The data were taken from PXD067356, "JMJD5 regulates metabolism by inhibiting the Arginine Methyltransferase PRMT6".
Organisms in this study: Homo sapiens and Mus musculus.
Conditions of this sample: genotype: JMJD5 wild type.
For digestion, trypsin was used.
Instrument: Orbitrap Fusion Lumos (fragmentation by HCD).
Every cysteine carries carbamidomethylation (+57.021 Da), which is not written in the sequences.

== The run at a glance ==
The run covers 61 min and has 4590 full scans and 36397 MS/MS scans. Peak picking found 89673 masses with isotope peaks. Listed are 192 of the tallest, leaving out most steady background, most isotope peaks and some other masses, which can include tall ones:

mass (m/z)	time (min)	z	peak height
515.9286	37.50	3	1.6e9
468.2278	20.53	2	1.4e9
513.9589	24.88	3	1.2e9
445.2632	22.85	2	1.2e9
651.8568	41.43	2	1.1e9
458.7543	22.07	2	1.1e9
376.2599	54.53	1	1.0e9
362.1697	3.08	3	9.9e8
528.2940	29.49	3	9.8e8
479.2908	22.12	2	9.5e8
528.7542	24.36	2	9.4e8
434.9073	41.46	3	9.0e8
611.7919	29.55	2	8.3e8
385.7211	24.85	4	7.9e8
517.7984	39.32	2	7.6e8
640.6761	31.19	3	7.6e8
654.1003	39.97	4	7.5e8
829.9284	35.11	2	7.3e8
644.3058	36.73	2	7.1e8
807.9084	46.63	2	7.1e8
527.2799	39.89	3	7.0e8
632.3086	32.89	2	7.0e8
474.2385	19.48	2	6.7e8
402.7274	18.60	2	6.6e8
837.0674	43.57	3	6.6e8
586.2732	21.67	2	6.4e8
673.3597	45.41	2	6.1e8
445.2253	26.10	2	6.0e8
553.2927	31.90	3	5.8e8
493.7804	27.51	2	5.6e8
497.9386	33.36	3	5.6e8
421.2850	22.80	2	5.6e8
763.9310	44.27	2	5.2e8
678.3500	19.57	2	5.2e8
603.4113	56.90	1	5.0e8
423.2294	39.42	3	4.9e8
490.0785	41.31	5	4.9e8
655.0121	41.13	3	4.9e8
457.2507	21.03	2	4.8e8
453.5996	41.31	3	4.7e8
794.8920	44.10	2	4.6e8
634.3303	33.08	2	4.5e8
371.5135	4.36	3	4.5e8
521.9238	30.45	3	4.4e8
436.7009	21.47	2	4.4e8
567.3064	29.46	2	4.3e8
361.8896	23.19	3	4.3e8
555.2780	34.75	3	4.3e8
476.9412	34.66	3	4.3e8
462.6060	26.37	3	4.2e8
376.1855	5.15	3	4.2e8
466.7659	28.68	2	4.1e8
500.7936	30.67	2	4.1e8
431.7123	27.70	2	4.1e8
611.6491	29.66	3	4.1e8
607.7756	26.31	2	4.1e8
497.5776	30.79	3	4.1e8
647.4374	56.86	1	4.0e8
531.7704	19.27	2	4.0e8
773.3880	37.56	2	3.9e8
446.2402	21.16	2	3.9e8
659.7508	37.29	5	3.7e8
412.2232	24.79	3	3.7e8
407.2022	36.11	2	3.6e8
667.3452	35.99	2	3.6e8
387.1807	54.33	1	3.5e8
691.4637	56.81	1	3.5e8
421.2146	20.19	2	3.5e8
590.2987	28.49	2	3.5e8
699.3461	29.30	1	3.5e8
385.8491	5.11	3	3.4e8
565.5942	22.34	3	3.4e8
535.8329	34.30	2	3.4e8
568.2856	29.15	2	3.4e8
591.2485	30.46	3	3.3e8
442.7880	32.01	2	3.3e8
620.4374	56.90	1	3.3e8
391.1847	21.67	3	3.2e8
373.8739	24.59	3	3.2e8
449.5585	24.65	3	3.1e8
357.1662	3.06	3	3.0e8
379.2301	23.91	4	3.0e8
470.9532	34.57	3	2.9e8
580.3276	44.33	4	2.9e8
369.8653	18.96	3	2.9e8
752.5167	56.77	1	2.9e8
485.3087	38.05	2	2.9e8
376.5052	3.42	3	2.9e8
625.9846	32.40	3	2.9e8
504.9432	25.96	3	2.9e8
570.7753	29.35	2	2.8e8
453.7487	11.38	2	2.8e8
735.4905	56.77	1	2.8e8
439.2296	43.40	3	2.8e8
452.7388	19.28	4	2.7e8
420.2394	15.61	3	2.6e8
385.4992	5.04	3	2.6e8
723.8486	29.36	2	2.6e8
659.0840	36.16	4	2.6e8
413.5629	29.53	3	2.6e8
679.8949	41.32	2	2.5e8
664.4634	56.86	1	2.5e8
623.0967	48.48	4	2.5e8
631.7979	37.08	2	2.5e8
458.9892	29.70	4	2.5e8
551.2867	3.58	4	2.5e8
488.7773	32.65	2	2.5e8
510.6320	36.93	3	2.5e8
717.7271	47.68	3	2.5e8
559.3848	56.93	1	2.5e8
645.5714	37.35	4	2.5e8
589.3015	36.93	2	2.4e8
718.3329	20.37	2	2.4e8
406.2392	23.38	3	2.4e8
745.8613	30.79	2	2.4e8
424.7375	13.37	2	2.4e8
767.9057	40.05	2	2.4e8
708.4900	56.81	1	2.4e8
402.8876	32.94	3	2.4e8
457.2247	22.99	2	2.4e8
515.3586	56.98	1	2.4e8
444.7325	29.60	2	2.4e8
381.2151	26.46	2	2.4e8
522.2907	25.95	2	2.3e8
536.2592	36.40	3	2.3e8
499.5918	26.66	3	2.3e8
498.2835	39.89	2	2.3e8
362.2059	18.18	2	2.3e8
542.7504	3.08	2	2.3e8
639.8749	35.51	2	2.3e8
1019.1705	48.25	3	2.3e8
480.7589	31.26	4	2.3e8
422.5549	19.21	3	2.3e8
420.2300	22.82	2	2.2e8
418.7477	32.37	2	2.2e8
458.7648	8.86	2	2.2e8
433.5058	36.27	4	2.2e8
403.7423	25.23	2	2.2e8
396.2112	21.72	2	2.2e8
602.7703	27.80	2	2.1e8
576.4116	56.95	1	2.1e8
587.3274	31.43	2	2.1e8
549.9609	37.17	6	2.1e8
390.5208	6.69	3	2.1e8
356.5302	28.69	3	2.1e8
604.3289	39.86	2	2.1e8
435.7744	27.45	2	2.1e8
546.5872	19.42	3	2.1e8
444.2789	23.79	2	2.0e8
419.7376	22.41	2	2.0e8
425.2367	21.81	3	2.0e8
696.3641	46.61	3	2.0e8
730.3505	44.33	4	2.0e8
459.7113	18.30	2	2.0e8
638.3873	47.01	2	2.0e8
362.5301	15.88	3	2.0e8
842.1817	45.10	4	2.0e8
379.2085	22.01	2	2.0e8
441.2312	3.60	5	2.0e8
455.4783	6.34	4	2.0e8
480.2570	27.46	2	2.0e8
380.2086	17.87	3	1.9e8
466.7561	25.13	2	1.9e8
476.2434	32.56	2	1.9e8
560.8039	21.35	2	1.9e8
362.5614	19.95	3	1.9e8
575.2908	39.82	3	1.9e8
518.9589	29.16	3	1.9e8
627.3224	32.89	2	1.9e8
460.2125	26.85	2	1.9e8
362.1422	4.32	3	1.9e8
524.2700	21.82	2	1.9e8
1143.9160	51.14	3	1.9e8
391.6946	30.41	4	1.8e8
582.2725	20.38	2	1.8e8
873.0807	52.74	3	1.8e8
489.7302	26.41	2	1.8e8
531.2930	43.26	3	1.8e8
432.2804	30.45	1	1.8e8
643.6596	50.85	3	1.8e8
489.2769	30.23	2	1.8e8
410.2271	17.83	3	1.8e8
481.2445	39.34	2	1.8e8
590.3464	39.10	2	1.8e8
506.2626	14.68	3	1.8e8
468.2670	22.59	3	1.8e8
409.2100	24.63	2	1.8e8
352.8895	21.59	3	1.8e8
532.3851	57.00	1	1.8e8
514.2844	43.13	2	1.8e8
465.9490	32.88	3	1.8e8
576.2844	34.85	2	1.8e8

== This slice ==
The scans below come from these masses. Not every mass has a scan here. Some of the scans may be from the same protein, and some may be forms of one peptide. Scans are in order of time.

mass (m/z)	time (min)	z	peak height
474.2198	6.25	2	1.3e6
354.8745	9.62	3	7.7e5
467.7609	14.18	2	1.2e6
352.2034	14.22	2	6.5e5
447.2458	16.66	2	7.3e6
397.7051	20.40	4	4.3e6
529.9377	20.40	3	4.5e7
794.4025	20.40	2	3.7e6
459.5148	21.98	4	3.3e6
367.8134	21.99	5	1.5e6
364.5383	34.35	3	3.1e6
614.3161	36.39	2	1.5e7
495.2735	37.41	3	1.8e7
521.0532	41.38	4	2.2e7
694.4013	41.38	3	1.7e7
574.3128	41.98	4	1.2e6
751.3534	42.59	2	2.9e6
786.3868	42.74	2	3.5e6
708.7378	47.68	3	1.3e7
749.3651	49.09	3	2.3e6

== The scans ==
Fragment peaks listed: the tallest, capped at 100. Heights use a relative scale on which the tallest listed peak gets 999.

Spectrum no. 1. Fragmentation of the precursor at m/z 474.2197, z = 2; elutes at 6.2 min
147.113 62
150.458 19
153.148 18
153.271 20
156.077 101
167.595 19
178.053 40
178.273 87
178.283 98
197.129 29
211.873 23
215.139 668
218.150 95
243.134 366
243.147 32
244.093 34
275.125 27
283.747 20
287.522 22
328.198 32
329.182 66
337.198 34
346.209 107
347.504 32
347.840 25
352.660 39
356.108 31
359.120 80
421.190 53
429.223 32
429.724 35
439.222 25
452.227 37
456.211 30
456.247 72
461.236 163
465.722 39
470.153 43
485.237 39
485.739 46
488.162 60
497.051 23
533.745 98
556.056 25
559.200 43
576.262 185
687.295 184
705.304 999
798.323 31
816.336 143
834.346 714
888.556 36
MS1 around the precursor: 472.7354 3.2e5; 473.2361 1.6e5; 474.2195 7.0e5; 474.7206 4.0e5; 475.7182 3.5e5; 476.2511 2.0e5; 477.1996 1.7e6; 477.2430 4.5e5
ID: LEEDDQAK
Probability: 0.99
Other candidates: n/a
Source protein: YEATS domain-containing protein 4 (YEATS4, O95619)
Annotated peaks: y1 +K (147.113), y2 +A (218.150), y3 +Q (346.209), y4 +D (461.236), y5 +D (576.262), y6 +E (705.304), y7 +E (834.346), b2 +LE (243.134), y3-H2O (328.198), y3-NH3 (329.182), y6-H2O (687.295), y7-H2O (816.336), a2 (215.139), internal DQ (244.093), internal DDQ (359.120), internal EDDQ (488.162)

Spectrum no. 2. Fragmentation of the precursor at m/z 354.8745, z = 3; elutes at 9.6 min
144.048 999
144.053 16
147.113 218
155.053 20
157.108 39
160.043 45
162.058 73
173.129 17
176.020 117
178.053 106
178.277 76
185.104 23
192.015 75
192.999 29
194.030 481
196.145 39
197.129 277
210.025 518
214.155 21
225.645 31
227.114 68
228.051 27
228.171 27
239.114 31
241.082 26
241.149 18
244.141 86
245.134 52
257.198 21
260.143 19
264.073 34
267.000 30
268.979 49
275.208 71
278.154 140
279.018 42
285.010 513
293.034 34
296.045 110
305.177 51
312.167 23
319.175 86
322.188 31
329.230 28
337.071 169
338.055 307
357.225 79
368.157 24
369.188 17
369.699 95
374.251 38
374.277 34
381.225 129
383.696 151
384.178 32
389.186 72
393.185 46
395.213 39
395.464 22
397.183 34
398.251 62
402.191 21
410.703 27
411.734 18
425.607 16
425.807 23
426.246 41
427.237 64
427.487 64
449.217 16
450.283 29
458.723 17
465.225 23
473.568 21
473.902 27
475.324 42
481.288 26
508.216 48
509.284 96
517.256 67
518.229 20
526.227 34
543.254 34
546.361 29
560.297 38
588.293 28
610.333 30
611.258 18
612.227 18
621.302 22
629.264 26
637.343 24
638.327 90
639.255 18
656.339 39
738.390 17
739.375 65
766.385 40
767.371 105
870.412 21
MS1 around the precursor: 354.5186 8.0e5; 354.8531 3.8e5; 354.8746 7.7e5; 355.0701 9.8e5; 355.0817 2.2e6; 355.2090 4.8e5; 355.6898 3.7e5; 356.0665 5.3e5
ID: SRICATVKK
Probability: 0.90
Other candidates: n/a
Source protein: Spindle and kinetochore-associated protein 2 (SKA2, Q8WVK7)
Annotated peaks: y1 +K (147.113), y2 +K (275.208), y3 +V (374.277), y4 +T (475.324), y5 +A (546.361), b2 +SR (244.141), b3 +I (357.225), b4 +C (517.256), b5 +A (588.293), y2-H2O (257.198), b2-NH3 (227.114), a3 (329.230), a5 (560.297)

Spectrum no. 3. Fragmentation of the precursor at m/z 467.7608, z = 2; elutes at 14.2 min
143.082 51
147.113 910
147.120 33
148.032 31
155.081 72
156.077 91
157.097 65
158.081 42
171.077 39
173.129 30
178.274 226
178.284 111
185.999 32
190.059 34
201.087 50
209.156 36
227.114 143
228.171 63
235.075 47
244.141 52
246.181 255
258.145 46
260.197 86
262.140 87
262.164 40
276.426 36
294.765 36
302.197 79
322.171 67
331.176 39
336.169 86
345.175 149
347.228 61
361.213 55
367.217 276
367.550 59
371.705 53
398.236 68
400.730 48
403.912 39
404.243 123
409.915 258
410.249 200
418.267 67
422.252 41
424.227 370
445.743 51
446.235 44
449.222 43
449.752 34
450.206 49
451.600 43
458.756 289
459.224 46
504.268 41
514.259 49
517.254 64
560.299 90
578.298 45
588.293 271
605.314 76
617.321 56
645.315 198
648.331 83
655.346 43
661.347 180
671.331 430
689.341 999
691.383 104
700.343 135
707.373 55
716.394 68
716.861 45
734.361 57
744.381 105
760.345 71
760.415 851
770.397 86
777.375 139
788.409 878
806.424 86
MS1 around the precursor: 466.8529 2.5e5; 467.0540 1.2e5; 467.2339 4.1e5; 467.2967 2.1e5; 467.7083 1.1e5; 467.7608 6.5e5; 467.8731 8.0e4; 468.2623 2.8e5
Relative to scan 2, the neutral mass is about 128.09 Da lighter. The peaks in common include scan 2's b2, b4, b5 and y1. Moved by the same mass: that scan's y3 to 246.181 (y2 here), y4 to 347.228 (y3 here), y5 to 418.267 (y4 here).
ID: SRICATVK
Probability: 0.99
Other candidates: n/a
Source protein: Spindle and kinetochore-associated protein 2 (SKA2, Q8WVK7)
Annotated peaks: y1 +K (147.113), y2 +V (246.181), y3 +T (347.228), y4 +A (418.267), y5 +C (578.298), y6 +I (691.383), b2 +SR (244.141), b4 +IC (517.254), b5 +A (588.293), b6 +T (689.341), b6(2+) (345.175), b7 +V (788.409), y2-H2O (228.171), b2-NH3 (227.114), b6-H2O (671.331), b6-H2O(2+) (336.169), b7-H2O (770.397), a5 (560.299), a6 (661.347), a7 (760.415), precursor-H2O(2+) (458.756)

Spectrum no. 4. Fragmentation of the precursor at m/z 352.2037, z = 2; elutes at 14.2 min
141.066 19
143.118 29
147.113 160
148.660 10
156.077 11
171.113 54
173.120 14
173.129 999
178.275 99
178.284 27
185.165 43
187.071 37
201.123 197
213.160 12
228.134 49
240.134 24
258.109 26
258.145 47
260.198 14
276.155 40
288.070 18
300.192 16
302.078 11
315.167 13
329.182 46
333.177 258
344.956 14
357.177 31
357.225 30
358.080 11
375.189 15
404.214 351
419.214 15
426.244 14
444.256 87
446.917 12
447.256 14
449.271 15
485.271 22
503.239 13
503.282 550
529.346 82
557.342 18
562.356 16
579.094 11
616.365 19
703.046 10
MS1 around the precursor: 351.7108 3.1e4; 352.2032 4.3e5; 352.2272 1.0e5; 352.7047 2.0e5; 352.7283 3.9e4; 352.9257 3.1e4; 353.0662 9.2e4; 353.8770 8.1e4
ID: no confident match

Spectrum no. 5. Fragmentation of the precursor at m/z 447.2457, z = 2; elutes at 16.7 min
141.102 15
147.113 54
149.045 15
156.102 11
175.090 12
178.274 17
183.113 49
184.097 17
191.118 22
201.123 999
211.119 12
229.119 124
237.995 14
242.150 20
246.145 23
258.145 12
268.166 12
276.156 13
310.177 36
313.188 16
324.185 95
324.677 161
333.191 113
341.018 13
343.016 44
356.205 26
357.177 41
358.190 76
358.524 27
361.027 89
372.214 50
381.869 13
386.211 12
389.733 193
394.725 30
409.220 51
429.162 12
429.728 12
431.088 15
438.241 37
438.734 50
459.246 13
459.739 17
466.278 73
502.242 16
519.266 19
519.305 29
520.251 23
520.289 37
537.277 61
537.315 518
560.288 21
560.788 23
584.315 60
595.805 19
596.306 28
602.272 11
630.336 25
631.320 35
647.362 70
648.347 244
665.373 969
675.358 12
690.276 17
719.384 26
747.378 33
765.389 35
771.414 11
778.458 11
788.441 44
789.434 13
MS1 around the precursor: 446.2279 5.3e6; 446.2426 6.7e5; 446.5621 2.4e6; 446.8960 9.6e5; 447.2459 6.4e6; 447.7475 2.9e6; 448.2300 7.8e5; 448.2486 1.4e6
ID: DLQARYK
Probability: 0.99
Other candidates: n/a
Source protein: E3 ubiquitin-protein ligase TRIM32 (TRIM32, Q13049)
Annotated peaks: y1 +K (147.113), y2 +Y (310.177), y3 +R (466.278), y4 +A (537.315), y5 +Q (665.373), y5(2+) (333.191), y6 +L (778.458), y6(2+) (389.733), b2 +DL (229.119), b3 +Q (357.177), b5 +AR (584.315), b6 +Y (747.378), y4-H2O (519.305), y4-NH3 (520.289), y5-NH3 (648.347), y5-NH3(2+) (324.677), a2 (201.123), a6 (719.384), precursor-H2O(2+) (438.241), precursor-NH3(2+) (438.734), internal LQ (242.150), internal LQA (313.188), internal QAR (356.205), internal QARY (519.266)

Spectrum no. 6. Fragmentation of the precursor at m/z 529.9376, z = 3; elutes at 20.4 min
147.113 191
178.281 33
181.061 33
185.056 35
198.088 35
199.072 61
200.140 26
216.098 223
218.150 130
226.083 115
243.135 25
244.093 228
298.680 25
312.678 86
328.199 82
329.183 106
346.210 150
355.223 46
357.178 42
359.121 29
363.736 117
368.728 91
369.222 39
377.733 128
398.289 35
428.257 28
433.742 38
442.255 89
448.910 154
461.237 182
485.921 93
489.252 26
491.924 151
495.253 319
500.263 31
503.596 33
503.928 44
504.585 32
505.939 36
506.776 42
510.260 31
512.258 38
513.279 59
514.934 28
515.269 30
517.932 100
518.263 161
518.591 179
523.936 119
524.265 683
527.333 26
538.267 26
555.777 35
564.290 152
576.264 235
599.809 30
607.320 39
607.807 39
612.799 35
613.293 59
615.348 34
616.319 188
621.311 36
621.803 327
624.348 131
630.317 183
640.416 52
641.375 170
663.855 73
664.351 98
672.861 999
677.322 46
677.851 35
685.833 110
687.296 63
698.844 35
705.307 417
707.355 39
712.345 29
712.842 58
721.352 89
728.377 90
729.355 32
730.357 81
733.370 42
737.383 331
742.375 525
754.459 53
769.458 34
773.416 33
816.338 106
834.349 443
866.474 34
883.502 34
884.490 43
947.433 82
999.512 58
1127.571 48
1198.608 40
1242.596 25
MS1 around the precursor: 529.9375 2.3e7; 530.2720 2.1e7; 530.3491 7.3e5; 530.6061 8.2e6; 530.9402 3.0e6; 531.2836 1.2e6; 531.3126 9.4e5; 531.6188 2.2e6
Against scan 1, the neutral mass is about 640.37 Da heavier. Recurring here: scan 1's y1, y2, y3, y4, y5, y6 and y7. Shifted by that mass: scan 1's b2 to 883.502 (b7 here).
ID: NEIRKLEEDDQAK
Probability: 0.99
Other candidates: n/a
Source protein: YEATS domain-containing protein 4 (YEATS4, O95619)
Annotated peaks: y1 +K (147.113), y2 +A (218.150), y3 +Q (346.210), y4 +D (461.237), y5 +D (576.264), y6 +E (705.307), y7 +E (834.349), y8 +L (947.433), y9(2+) +K (538.267), y10(2+) +R (616.319), y11(2+) +I (672.861), y11(3+) (448.910), y12(2+) +E (737.383), y12(3+) (491.924), b2 +NE (244.093), b3 +I (357.178), b4 +R (513.279), b5 +K (641.375), b6 +L (754.459), b6(2+) (377.733), b7 +E (883.502), b7(2+) (442.255), b8(2+) +E (506.776), b9 +D (1127.571), b9(2+) (564.290), b10 +D (1242.596), b10(2+) (621.803), b11(2+) +Q (685.833), b12(2+) +A (721.352), y2-H2O (200.140), y3-H2O (328.199), y6-H2O (687.296), y7-H2O (816.338), y10-H2O(2+) (607.320), y10-NH3(2+) (607.807), y11-H2O(2+) (663.855), y11-NH3(2+) (664.351), y12-H2O(2+) (728.377), b2-H2O (226.083), b5-NH3 (624.348), b5-NH3(2+) (312.678), b6-H2O(2+) (368.728), b6-NH3(2+) (369.222), b7-NH3 (866.474), b7-NH3(2+) (433.742), b9-NH3(2+) (555.777), b10-H2O(2+) (612.799), b10-NH3(2+) (613.293), b11-NH3(2+) (677.322), b12-H2O(2+) (712.345), b12-NH3(2+) (712.842), a2 (216.098), a3 (329.183), precursor-H2O(3+) (523.936), precursor-NH3(3+) (524.265), internal EI (243.135), internal DDQ (359.121), internal IRK (398.289), internal EIRK (527.333)

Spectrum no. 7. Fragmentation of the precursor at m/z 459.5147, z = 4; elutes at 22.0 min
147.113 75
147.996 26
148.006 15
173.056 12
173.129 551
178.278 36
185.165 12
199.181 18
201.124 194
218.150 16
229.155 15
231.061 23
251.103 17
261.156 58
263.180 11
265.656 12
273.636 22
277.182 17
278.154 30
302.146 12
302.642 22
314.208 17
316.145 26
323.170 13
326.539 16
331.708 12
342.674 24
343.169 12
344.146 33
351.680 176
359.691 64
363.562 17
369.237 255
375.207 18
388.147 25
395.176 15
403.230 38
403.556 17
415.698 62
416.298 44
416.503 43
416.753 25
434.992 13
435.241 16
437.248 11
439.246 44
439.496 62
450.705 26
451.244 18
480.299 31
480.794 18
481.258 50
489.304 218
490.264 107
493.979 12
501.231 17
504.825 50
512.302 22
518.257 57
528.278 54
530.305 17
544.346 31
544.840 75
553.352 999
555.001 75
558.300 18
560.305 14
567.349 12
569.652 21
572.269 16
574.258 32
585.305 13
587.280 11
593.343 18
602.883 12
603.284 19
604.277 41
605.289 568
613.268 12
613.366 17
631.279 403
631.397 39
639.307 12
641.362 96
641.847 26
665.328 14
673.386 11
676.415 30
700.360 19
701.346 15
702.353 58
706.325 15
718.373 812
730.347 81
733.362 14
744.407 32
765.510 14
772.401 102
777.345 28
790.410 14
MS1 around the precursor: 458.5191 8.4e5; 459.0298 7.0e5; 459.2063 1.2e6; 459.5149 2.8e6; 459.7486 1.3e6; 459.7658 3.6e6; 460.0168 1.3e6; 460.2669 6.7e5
ID: GDSRSAGVPSRVIHIRK
Probability: 0.99
Other candidates: n/a
Source protein: Polypyrimidine tract-binding protein 1 (PTBP1, P26599)
Annotated peaks: y1 +K (147.113), y3 +IR (416.298), y4 +H (553.352), y4(2+) (277.182), y6 +VI (765.510), y8(2+) +SR (504.825), y9(3+) +P (369.237), y10(2+) +V (602.883), y11(2+) +G (631.397), y15(3+) (555.001), y15(4+) (416.503), y16(3+) +D (593.343), b2 +GD (173.056), b6 (574.258), b7 +G (631.279), b7(2+) (316.145), b8 +V (730.347), b12(2+) (585.305), b13(2+) +I (641.847), y9-H2O(2+) (544.346), y9-NH3(2+) (544.840), b7-H2O (613.268), a7 (603.284), a8 (702.353), y15(4+) M+1 (416.753)

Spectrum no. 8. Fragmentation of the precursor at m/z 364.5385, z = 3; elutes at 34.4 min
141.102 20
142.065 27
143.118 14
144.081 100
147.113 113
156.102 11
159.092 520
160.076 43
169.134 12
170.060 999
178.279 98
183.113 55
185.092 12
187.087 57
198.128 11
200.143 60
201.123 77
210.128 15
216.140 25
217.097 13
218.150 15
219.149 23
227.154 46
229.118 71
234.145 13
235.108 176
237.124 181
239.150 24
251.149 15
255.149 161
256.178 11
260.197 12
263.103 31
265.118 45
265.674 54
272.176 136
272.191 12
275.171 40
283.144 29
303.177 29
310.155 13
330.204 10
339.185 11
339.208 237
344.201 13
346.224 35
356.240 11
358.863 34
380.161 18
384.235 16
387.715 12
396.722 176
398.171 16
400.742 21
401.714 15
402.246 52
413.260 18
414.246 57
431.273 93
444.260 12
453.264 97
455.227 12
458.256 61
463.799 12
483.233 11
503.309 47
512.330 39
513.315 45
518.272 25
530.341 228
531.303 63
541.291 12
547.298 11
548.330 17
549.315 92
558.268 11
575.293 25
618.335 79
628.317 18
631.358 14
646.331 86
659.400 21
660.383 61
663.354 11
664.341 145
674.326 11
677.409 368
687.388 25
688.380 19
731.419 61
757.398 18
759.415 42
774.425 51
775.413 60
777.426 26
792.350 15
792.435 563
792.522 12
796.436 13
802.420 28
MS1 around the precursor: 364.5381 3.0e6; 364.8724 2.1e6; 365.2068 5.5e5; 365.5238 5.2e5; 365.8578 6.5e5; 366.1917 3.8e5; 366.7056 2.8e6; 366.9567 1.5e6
ID: WIDFVRGAK
Probability: 0.99
Other candidates: n/a
Source protein: Lupus La protein (SSB, P05455)
Annotated peaks: y1 +K (147.113), y2 +A (218.150), y3 +G (275.171), y4 +R (431.273), y4(2+) (216.140), y5 +V (530.341), y5(2+) (265.674), y6 +F (677.409), y6(2+) (339.208), y7 +D (792.435), y7(2+) (396.722), y8(2+) +I (453.264), y2-NH3 (201.123), y4-H2O (413.260), y4-NH3 (414.246), y5-NH3 (513.315), y6-NH3 (660.383), y7-H2O (774.425), y7-NH3 (775.413), y7-H2O(2+) (387.715), y8-H2O(2+) (444.260), a2 (272.176), precursor-NH3(3+) (358.863), internal ID (229.118), internal DF-CO (235.108), internal VR (256.178), internal DF (263.103), internal VRGA (384.235), internal DFVR (518.272), W immonium (159.092)

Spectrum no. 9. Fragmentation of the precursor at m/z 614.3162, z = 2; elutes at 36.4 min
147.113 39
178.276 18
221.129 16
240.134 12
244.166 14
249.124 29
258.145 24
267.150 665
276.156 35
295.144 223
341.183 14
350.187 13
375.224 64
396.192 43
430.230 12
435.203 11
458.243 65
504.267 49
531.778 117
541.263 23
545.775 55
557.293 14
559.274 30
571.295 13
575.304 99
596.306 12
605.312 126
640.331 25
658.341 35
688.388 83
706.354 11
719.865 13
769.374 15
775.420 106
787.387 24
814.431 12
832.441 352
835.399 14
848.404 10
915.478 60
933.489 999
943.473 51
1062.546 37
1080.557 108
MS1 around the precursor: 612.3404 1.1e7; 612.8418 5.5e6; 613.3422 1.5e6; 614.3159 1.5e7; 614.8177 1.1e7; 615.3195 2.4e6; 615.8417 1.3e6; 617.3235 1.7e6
ID: FFTGSLAEVEK
Probability: 0.99
Other candidates: n/a
Source protein: E3 ubiquitin-protein ligase TRIM32 (TRIM32, Q13049)
Annotated peaks: y1 +K (147.113), y2 +E (276.156), y3 +V (375.224), y4 +E (504.267), y5 +A (575.304), y6 +L (688.388), y7 +S (775.420), y8 +G (832.441), y9 +T (933.489), y10 +F (1080.557), b2 +FF (295.144), b3 +T (396.192), y2-H2O (258.145), y5-H2O (557.293), y8-H2O (814.431), y9-H2O (915.478), y9-H2O(2+) (458.243), y10-H2O (1062.546), y10-H2O(2+) (531.778), b4-H2O (435.203), b7-H2O (706.354), b8-H2O (835.399), a2 (267.150), precursor-H2O(2+) (605.312), internal FT-CO (221.129), internal FT (249.124)

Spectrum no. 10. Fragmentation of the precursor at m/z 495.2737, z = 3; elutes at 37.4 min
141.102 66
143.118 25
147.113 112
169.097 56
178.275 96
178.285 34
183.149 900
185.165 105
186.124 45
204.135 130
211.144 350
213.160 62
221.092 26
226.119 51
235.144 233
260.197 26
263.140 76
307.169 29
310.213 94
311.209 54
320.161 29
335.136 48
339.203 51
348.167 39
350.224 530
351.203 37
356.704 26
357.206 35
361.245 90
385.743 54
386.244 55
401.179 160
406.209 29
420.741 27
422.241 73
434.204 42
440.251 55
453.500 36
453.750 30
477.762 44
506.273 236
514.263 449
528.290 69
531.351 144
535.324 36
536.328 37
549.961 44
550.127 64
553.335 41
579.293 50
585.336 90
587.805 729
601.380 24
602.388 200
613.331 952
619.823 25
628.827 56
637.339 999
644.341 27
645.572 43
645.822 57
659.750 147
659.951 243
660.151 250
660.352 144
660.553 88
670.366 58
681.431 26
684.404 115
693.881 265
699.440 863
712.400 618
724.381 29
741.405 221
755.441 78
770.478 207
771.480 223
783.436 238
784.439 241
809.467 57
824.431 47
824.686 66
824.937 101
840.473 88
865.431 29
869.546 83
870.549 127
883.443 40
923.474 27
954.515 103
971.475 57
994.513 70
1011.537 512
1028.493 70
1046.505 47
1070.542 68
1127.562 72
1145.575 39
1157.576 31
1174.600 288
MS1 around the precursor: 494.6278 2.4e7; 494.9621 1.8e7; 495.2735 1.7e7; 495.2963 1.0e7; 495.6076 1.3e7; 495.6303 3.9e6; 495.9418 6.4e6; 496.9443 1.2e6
ID: PIVYGNVARYFGK
Probability: 0.99
Other candidates: n/a
Source protein: YEATS domain-containing protein 4 (YEATS4, O95619)
Annotated peaks: y1 +K (147.113), y2 +G (204.135), y3 +F (351.203), y4 +Y (514.263), y5 +R (670.366), y6 +A (741.405), y7 +V (840.473), y7(2+) (420.741), y8 +N (954.515), y8(2+) (477.762), y9 +G (1011.537), y9(2+) (506.273), y10 +Y (1174.600), y10(2+) (587.805), y11(2+) +V (637.339), y12(2+) +I (693.881), b2 +PI (211.144), b3 +V (310.213), b6 +YGN (644.341), y2-H2O (186.124), y6-NH3 (724.381), y9-NH3 (994.513), y10-NH3 (1157.576), y10-NH3(2+) (579.293), y11-NH3(2+) (628.827), b12-H2O(2+) (660.352), a2 (183.149), internal IV-CO (185.165), internal IV (213.160), internal YG (221.092), internal VY-CO (235.144), internal VY (263.140), internal VYG (320.161), internal YGN (335.136), internal VYGN (434.204)

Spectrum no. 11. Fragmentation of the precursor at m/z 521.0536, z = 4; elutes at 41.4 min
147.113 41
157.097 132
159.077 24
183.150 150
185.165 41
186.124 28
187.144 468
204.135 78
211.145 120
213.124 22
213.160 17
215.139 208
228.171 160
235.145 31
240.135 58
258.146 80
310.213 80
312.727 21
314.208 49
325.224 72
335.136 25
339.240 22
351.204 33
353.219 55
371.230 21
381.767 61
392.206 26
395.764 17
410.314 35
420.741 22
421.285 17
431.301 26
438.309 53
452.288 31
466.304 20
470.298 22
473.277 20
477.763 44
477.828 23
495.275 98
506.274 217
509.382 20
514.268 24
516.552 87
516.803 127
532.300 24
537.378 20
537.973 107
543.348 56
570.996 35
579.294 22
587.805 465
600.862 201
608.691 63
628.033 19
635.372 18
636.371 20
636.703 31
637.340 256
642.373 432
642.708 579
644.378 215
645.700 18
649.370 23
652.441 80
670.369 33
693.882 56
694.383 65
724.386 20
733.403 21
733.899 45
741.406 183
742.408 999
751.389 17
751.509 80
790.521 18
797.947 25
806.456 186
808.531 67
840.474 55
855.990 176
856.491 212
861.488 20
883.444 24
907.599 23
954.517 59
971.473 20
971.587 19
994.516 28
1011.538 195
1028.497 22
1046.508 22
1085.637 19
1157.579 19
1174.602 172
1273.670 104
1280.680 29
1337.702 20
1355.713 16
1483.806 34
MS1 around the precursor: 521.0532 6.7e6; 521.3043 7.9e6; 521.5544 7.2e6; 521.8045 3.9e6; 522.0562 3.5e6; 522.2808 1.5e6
Compared with scan 10, this peptide measures about 597.39 Da heavier. The peaks in common include scan 10's y8, y8(2+), y9, y9(2+), y10, y10(2+), y11(2+) and y12(2+). Shifted by that mass: scan 10's b2 to 808.531 (b8 here), b3 to 907.599 (b9 here).
ID: GVTIVKPIVYGNVARYFGK
Probability: 0.99
Other candidates: n/a
Source protein: YEATS domain-containing protein 4 (YEATS4, O95619)
Annotated peaks: y1 +K (147.113), y2 +G (204.135), y3 +F (351.204), y4 +Y (514.268), y5 +R (670.369), y6 +A (741.406), y7 +V (840.474), y7(2+) (420.741), y8 +N (954.517), y8(2+) (477.763), y9 +G (1011.538), y9(2+) (506.274), y10 +Y (1174.602), y10(2+) (587.805), y10(3+) (392.206), y11 +V (1273.670), y11(2+) (637.340), y12(2+) +I (693.882), y13 +P (1483.806), y13(2+) (742.408), y13(3+) (495.275), y14(2+) +K (806.456), y14(3+) (537.973), y15(2+) +V (855.990), y15(3+) (570.996), y16(3+) +I (608.691), y17(3+) +T (642.373), b2 +GV (157.097), b3 +T (258.146), b4 +I (371.230), b5 +V (470.298), b8 +KPI (808.531), b9 +V (907.599), b18(3+) (645.700), y2-H2O (186.124), y6-NH3 (724.386), y9-NH3 (994.516), y10-NH3 (1157.579), y10-NH3(2+) (579.294), y13-NH3(2+) (733.899), y14-NH3(2+) (797.947), b3-H2O (240.135), b4-H2O (353.219), b5-H2O (452.288), b8-H2O (790.521), b8-H2O(2+) (395.764), precursor-H2O(4+) (516.552), precursor-NH3(4+) (516.803), internal PI-CO (183.150), internal IV-CO (185.165), internal TI-CO (187.144), internal PI (211.145), internal IV (213.160), internal TI (215.139), internal VK (228.171), internal PIV (310.213), internal VTI (314.208), internal VKP (325.224), internal YGN (335.136), internal KPI (339.240), internal IVKP (438.309), internal PIVY (473.277), y17(3+) M+1 (642.708), y12(2+) M+1 (694.383), y15(2+) M+1 (856.491)

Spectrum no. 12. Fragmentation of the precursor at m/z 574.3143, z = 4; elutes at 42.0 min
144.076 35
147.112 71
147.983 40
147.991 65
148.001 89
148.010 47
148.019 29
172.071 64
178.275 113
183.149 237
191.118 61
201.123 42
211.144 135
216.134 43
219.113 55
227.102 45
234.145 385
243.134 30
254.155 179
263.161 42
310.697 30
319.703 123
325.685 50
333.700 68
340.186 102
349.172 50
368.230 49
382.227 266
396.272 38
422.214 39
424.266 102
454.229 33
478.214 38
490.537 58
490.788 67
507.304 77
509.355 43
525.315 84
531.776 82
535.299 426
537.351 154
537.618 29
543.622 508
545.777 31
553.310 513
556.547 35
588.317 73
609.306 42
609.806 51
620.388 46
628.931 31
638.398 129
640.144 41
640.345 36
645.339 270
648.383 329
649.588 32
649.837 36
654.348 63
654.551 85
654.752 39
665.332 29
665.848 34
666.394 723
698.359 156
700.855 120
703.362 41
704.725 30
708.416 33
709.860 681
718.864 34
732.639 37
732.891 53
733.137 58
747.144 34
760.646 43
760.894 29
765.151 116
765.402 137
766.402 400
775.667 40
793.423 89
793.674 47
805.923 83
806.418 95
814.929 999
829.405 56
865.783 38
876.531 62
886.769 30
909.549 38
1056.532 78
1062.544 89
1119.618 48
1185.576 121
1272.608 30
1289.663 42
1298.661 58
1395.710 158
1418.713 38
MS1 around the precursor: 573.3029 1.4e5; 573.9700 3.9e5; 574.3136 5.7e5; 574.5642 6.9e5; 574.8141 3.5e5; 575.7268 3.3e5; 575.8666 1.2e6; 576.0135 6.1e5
ID: EPRGIIPLENLSIREVEDSK
Probability: 0.99
Other candidates: n/a
Source protein: Cytohesin-1 (CYTH1, Q15438)
Annotated peaks: y1 +K (147.112), y2 +S (234.145), y3 +D (349.172), y4 +E (478.214), y9 (1062.544), y9(2+) (531.776), y10(2+) +L (588.317), y11 +N (1289.663), y11(2+) (645.339), y12 +E (1418.713), y12(2+) (709.860), y13(2+) +L (766.402), y14(2+) +P (814.929), y14(3+) (543.622), b2 +EP (227.102), b5 +RGI (553.310), b6 +I (666.394), b6(2+) (333.700), b7(2+) +P (382.227), b8 +L (876.531), b10 +EN (1119.618), y2-H2O (216.134), y12-H2O(2+) (700.855), y14-H2O(2+) (805.923), y14-NH3(2+) (806.418), b4-H2O (422.214), b5-H2O (535.299), b6-H2O (648.383), a5 (525.315), a6 (638.398), internal IP-CO (183.149), internal LS (201.123), internal IP (211.144), internal LE (243.134), internal PLE (340.186), internal PRGI (424.266), internal PLEN (454.229), internal PRGII (537.351), internal PLENLS (654.348)

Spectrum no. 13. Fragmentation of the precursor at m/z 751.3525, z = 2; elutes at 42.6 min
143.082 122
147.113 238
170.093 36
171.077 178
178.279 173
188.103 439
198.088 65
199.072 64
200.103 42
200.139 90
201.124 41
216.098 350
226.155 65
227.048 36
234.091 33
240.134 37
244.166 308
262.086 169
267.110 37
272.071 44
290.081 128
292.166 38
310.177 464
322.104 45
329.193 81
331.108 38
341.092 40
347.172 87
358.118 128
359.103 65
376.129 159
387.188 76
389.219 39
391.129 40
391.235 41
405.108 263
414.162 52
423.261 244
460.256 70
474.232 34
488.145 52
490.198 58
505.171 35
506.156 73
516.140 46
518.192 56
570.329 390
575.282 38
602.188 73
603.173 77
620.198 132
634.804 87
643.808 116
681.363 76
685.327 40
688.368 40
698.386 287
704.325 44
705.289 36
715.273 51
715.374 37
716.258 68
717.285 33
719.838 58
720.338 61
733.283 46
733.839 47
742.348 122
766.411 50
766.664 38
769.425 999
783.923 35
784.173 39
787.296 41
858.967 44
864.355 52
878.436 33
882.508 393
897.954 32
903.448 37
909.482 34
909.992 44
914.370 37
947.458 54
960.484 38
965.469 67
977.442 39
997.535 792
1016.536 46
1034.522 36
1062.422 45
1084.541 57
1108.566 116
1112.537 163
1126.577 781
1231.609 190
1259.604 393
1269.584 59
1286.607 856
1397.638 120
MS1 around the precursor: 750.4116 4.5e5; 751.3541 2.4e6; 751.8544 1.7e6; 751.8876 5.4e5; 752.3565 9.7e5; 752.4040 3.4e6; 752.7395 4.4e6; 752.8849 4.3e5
ID: NTCEDIAQFLYK
Probability: 0.99
Other candidates: n/a
Source protein: Cytohesin-1 (CYTH1, Q15438)
Annotated peaks: y1 +K (147.113), y2 +Y (310.177), y3 +L (423.261), y4 +F (570.329), y5 +Q (698.386), y6 +A (769.425), y7 +I (882.508), y8 +D (997.535), y9 +E (1126.577), y10 +C (1286.607), y10(2+) (643.808), b2 +NT (216.098), b3 +C (376.129), b4 +E (505.171), b5 +D (620.198), b6 +I (733.283), y2-H2O (292.166), y5-NH3 (681.363), y9-H2O (1108.566), y10-NH3 (1269.584), y10-H2O(2+) (634.804), y11-H2O(2+) (685.327), b2-H2O (198.088), b2-NH3 (199.072), b3-H2O (358.118), b3-NH3 (359.103), b4-NH3 (488.145), b5-H2O (602.188), b5-NH3 (603.173), b6-H2O (715.273), b6-NH3 (716.258), b7-NH3 (787.296), b8-H2O (914.370), b9-NH3 (1062.422), a2 (188.103), a6 (705.289), precursor-H2O(2+) (742.348), internal AQ (200.103), internal TC-CO (234.091), internal TC (262.086), internal CE-H2O (272.071), internal CE (290.081), internal AQF (347.172), internal QFL (389.219), internal TCE (391.129), internal CED (405.108), internal IAQF (460.256), internal TCED (506.156), internal CEDI (518.192)

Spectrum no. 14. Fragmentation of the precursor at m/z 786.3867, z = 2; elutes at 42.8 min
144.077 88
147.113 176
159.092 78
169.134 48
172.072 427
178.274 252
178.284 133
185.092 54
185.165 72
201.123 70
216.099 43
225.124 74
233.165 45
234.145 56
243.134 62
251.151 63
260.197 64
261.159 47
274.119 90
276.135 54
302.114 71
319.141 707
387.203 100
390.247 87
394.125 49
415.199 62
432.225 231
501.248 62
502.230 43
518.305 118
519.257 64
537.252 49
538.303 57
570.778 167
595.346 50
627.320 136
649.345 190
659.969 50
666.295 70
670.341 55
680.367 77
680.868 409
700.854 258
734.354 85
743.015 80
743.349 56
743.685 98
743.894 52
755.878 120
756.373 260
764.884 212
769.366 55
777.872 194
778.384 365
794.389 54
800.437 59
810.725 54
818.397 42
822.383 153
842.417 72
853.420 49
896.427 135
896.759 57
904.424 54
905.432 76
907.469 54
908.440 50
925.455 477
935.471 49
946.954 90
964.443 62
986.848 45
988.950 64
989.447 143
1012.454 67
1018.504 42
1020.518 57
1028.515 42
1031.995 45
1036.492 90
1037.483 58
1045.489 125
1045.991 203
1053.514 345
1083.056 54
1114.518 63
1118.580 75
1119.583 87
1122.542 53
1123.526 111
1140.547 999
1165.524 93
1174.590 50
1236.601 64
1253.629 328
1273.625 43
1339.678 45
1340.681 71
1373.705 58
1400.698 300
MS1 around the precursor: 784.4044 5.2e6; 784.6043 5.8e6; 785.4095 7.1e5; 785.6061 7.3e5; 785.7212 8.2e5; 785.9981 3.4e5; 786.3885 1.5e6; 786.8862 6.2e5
ID: [Carbamyl]-QFLSQFEMQSRK
Probability: 0.90
Other candidates: n/a
Source protein: Cleavage and polyadenylation specificity factor subunit 6 (CPSF6, Q16630)
Annotated peaks: y1 +K (147.113), y3 +SR (390.247), y4 +Q (518.305), y5 +M (649.345), y6 +E (778.384), y7 +F (925.455), y8 +Q (1053.514), y9 +S (1140.547), y9(2+) (570.778), y10 +L (1253.629), y10(2+) (627.320), y11 +F (1400.698), y11(2+) (700.854), b1 +[Carbamyl]-Q (172.072), b2 +F (319.141), b3 +L (432.225), b4 +S (519.257), b6 +QF (794.389), y8-NH3 (1036.492), y9-H2O (1122.542), y9-NH3 (1123.526), y10-NH3 (1236.601), b2-NH3 (302.114), b3-NH3 (415.199), b4-H2O (501.248), b4-NH3 (502.230), a1 (144.077), precursor-NH3(2+) (777.872), internal LS (201.123), internal SQ (216.099), internal FL-CO (233.165), internal FL (261.159), internal QF (276.135)

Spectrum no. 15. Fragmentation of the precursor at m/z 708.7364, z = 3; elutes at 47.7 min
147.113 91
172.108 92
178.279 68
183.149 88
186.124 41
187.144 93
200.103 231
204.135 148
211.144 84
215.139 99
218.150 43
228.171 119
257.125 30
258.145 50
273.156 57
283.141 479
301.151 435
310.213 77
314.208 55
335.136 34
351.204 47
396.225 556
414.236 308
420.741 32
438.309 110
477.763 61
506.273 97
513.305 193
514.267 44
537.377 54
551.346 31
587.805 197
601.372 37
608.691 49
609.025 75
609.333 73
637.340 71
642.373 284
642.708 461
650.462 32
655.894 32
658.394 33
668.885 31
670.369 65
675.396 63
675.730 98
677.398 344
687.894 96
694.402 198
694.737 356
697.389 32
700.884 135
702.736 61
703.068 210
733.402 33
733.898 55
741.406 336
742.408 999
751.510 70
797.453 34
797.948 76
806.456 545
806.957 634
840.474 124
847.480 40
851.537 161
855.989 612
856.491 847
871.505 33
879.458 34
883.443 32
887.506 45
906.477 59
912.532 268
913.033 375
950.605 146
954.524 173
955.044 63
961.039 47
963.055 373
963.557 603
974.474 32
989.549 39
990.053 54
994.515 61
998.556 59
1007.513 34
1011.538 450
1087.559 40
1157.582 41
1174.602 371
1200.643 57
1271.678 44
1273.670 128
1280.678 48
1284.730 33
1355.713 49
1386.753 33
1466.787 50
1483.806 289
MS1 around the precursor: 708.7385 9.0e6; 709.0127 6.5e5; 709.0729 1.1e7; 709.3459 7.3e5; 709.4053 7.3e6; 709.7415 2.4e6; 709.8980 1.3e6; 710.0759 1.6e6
Against scan 11, the neutral mass is about 43.00 Da heavier. Recurring here: scan 11's y11, y11(2+), y13, y13(2+), y14(2+), y15(2+), y16(3+) and y17(3+). Moved by the same mass: scan 11's b2 to 200.103, b3 to 301.151, b4 to 414.236, b5 to 513.305, b8 to 851.537.
ID: [Carbamyl]-GVTIVKPIVYGNVARYFGK
Probability: 0.85
Other candidates: something unlisted - 0.15
Source protein: YEATS domain-containing protein 4 (YEATS4, O95619)
Annotated peaks: y1 +K (147.113), y2 +G (204.135), y3 +F (351.204), y4 +Y (514.267), y5 +R (670.369), y6 +A (741.406), y7 +V (840.474), y7(2+) (420.741), y8 +N (954.524), y8(2+) (477.763), y9 +G (1011.538), y9(2+) (506.273), y10 +Y (1174.602), y10(2+) (587.805), y11 +V (1273.670), y11(2+) (637.340), y12 +I (1386.753), y13 +P (1483.806), y13(2+) (742.408), y14(2+) +K (806.456), y15(2+) +V (855.989), y16(2+) +I (912.532), y16(3+) (608.691), y17(2+) +T (963.055), y17(3+) (642.373), y18(3+) +V (675.396), b2 +[Carbamyl]-GV (200.103), b3 +T (301.151), b4 +I (414.236), b5 +V (513.305), b8 +KPI (851.537), b9 +V (950.605), b12 +YGN (1284.730), b16(2+) (887.506), b17(2+) +F (961.039), b18(2+) +G (989.549), y2-H2O (186.124), y9-NH3 (994.515), y10-NH3 (1157.582), y13-NH3 (1466.787), y13-NH3(2+) (733.898), y14-NH3(2+) (797.948), y15-NH3(2+) (847.480), b3-H2O (283.141), b4-H2O (396.225), b15-NH3(2+) (797.453), a2 (172.108), a3 (273.156), precursor-H2O(3+) (702.736), precursor-NH3(3+) (703.068), internal PI-CO (183.149), internal TI-CO (187.144), internal PI (211.144), internal TI (215.139), internal VK (228.171), internal PIV (310.213), internal VTI (314.208), internal YGN (335.136), internal IVKP (438.309), y16(3+) M+1 (609.025), y17(3+) M+1 (642.708), y18(3+) M+1 (675.730), y14(2+) M+1 (806.957), y15(2+) M+1 (856.491), y16(2+) M+1 (913.033), y17(2+) M+1 (963.557), b18(2+) M+1 (990.053)

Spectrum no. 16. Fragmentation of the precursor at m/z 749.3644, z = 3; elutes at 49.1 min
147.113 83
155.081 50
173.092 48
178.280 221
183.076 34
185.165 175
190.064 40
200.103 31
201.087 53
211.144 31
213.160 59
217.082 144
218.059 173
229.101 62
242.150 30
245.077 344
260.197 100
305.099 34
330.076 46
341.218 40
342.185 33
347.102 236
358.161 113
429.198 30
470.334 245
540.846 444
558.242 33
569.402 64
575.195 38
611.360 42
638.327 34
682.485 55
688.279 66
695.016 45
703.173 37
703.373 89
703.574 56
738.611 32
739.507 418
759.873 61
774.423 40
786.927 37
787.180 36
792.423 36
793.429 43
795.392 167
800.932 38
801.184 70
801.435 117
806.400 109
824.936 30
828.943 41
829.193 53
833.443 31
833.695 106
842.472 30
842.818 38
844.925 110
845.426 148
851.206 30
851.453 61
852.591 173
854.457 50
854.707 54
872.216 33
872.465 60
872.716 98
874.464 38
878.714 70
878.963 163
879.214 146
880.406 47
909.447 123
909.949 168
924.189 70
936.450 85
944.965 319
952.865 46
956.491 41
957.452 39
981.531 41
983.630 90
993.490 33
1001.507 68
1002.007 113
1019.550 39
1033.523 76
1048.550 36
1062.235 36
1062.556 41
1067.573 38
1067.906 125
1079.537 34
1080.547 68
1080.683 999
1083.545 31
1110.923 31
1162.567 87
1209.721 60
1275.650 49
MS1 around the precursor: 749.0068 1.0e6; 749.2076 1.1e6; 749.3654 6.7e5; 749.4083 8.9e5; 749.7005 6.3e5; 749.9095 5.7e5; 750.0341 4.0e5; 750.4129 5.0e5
ID: DEIAEVANEIENLGSTEERK
Probability: 0.99
Other candidates: n/a
Source protein: Cytohesin-1 (CYTH1, Q15438)
Annotated peaks: y1 +K (147.113), y7 (806.400), y9 +NL (1033.523), y10 +E (1162.567), y11 +I (1275.650), y11(2+) (638.327), y13(2+) +NE (759.873), y14(2+) +A (795.392), y15(2+) +V (844.925), y16(2+) +E (909.447), y17(2+) +A (944.965), y18(2+) +I (1001.507), b2 +DE (245.077), b3 +I (358.161), b4 +A (429.198), b5 +E (558.242), y17-NH3(2+) (936.450), a2 (217.082), y15(2+) M+1 (845.426), y16(2+) M+1 (909.949), y18(2+) M+1 (1002.007)

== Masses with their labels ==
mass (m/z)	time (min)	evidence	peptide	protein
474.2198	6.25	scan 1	LEEDDQAK	YEATS4
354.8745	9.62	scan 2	SRICATVKK	SKA2
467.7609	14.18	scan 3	SRICATVK	SKA2
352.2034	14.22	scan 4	unassigned	-
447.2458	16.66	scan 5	DLQARYK	TRIM32
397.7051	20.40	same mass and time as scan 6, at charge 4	NEIRKLEEDDQAK	YEATS4
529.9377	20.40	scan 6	NEIRKLEEDDQAK	YEATS4
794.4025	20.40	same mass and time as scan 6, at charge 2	NEIRKLEEDDQAK	YEATS4
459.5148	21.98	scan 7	GDSRSAGVPSRVIHIRK	PTBP1
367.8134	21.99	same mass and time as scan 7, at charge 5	GDSRSAGVPSRVIHIRK	PTBP1
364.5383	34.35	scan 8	WIDFVRGAK	SSB
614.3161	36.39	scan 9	FFTGSLAEVEK	TRIM32
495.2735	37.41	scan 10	PIVYGNVARYFGK	YEATS4
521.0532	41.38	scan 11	GVTIVKPIVYGNVARYFGK	YEATS4
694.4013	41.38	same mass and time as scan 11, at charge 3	GVTIVKPIVYGNVARYFGK	YEATS4
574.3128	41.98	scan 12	EPRGIIPLENLSIREVEDSK	CYTH1
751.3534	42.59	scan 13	NTCEDIAQFLYK	CYTH1
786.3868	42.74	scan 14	[Carbamyl]-QFLSQFEMQSRK	CPSF6
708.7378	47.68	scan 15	[Carbamyl]-GVTIVKPIVYGNVARYFGK	YEATS4
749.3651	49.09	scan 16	DEIAEVANEIENLGSTEERK	CYTH1

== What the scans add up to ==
- Scans 1, 6, 10, 11 and 15: 4 peptides of YEATS domain-containing protein 4 (YEATS4, O95619). These scans cover residues 18-36 and 213-225 of its 227 residues.
- Scans 2 and 3: 2 peptides of Spindle and kinetochore-associated protein 2 (SKA2, Q8WVK7). These scans cover residues 76-84 of its 121 residues.
- Scans 5 and 9: 2 peptides of E3 ubiquitin-protein ligase TRIM32 (TRIM32, Q13049). These scans cover residues 176-182 and 205-215 of its 653 residues.
- Scans 12, 13 and 16: 3 peptides of Cytohesin-1 (CYTH1, Q15438). These scans cover residues 39-58, 92-103 and 300-319 of its 398 residues.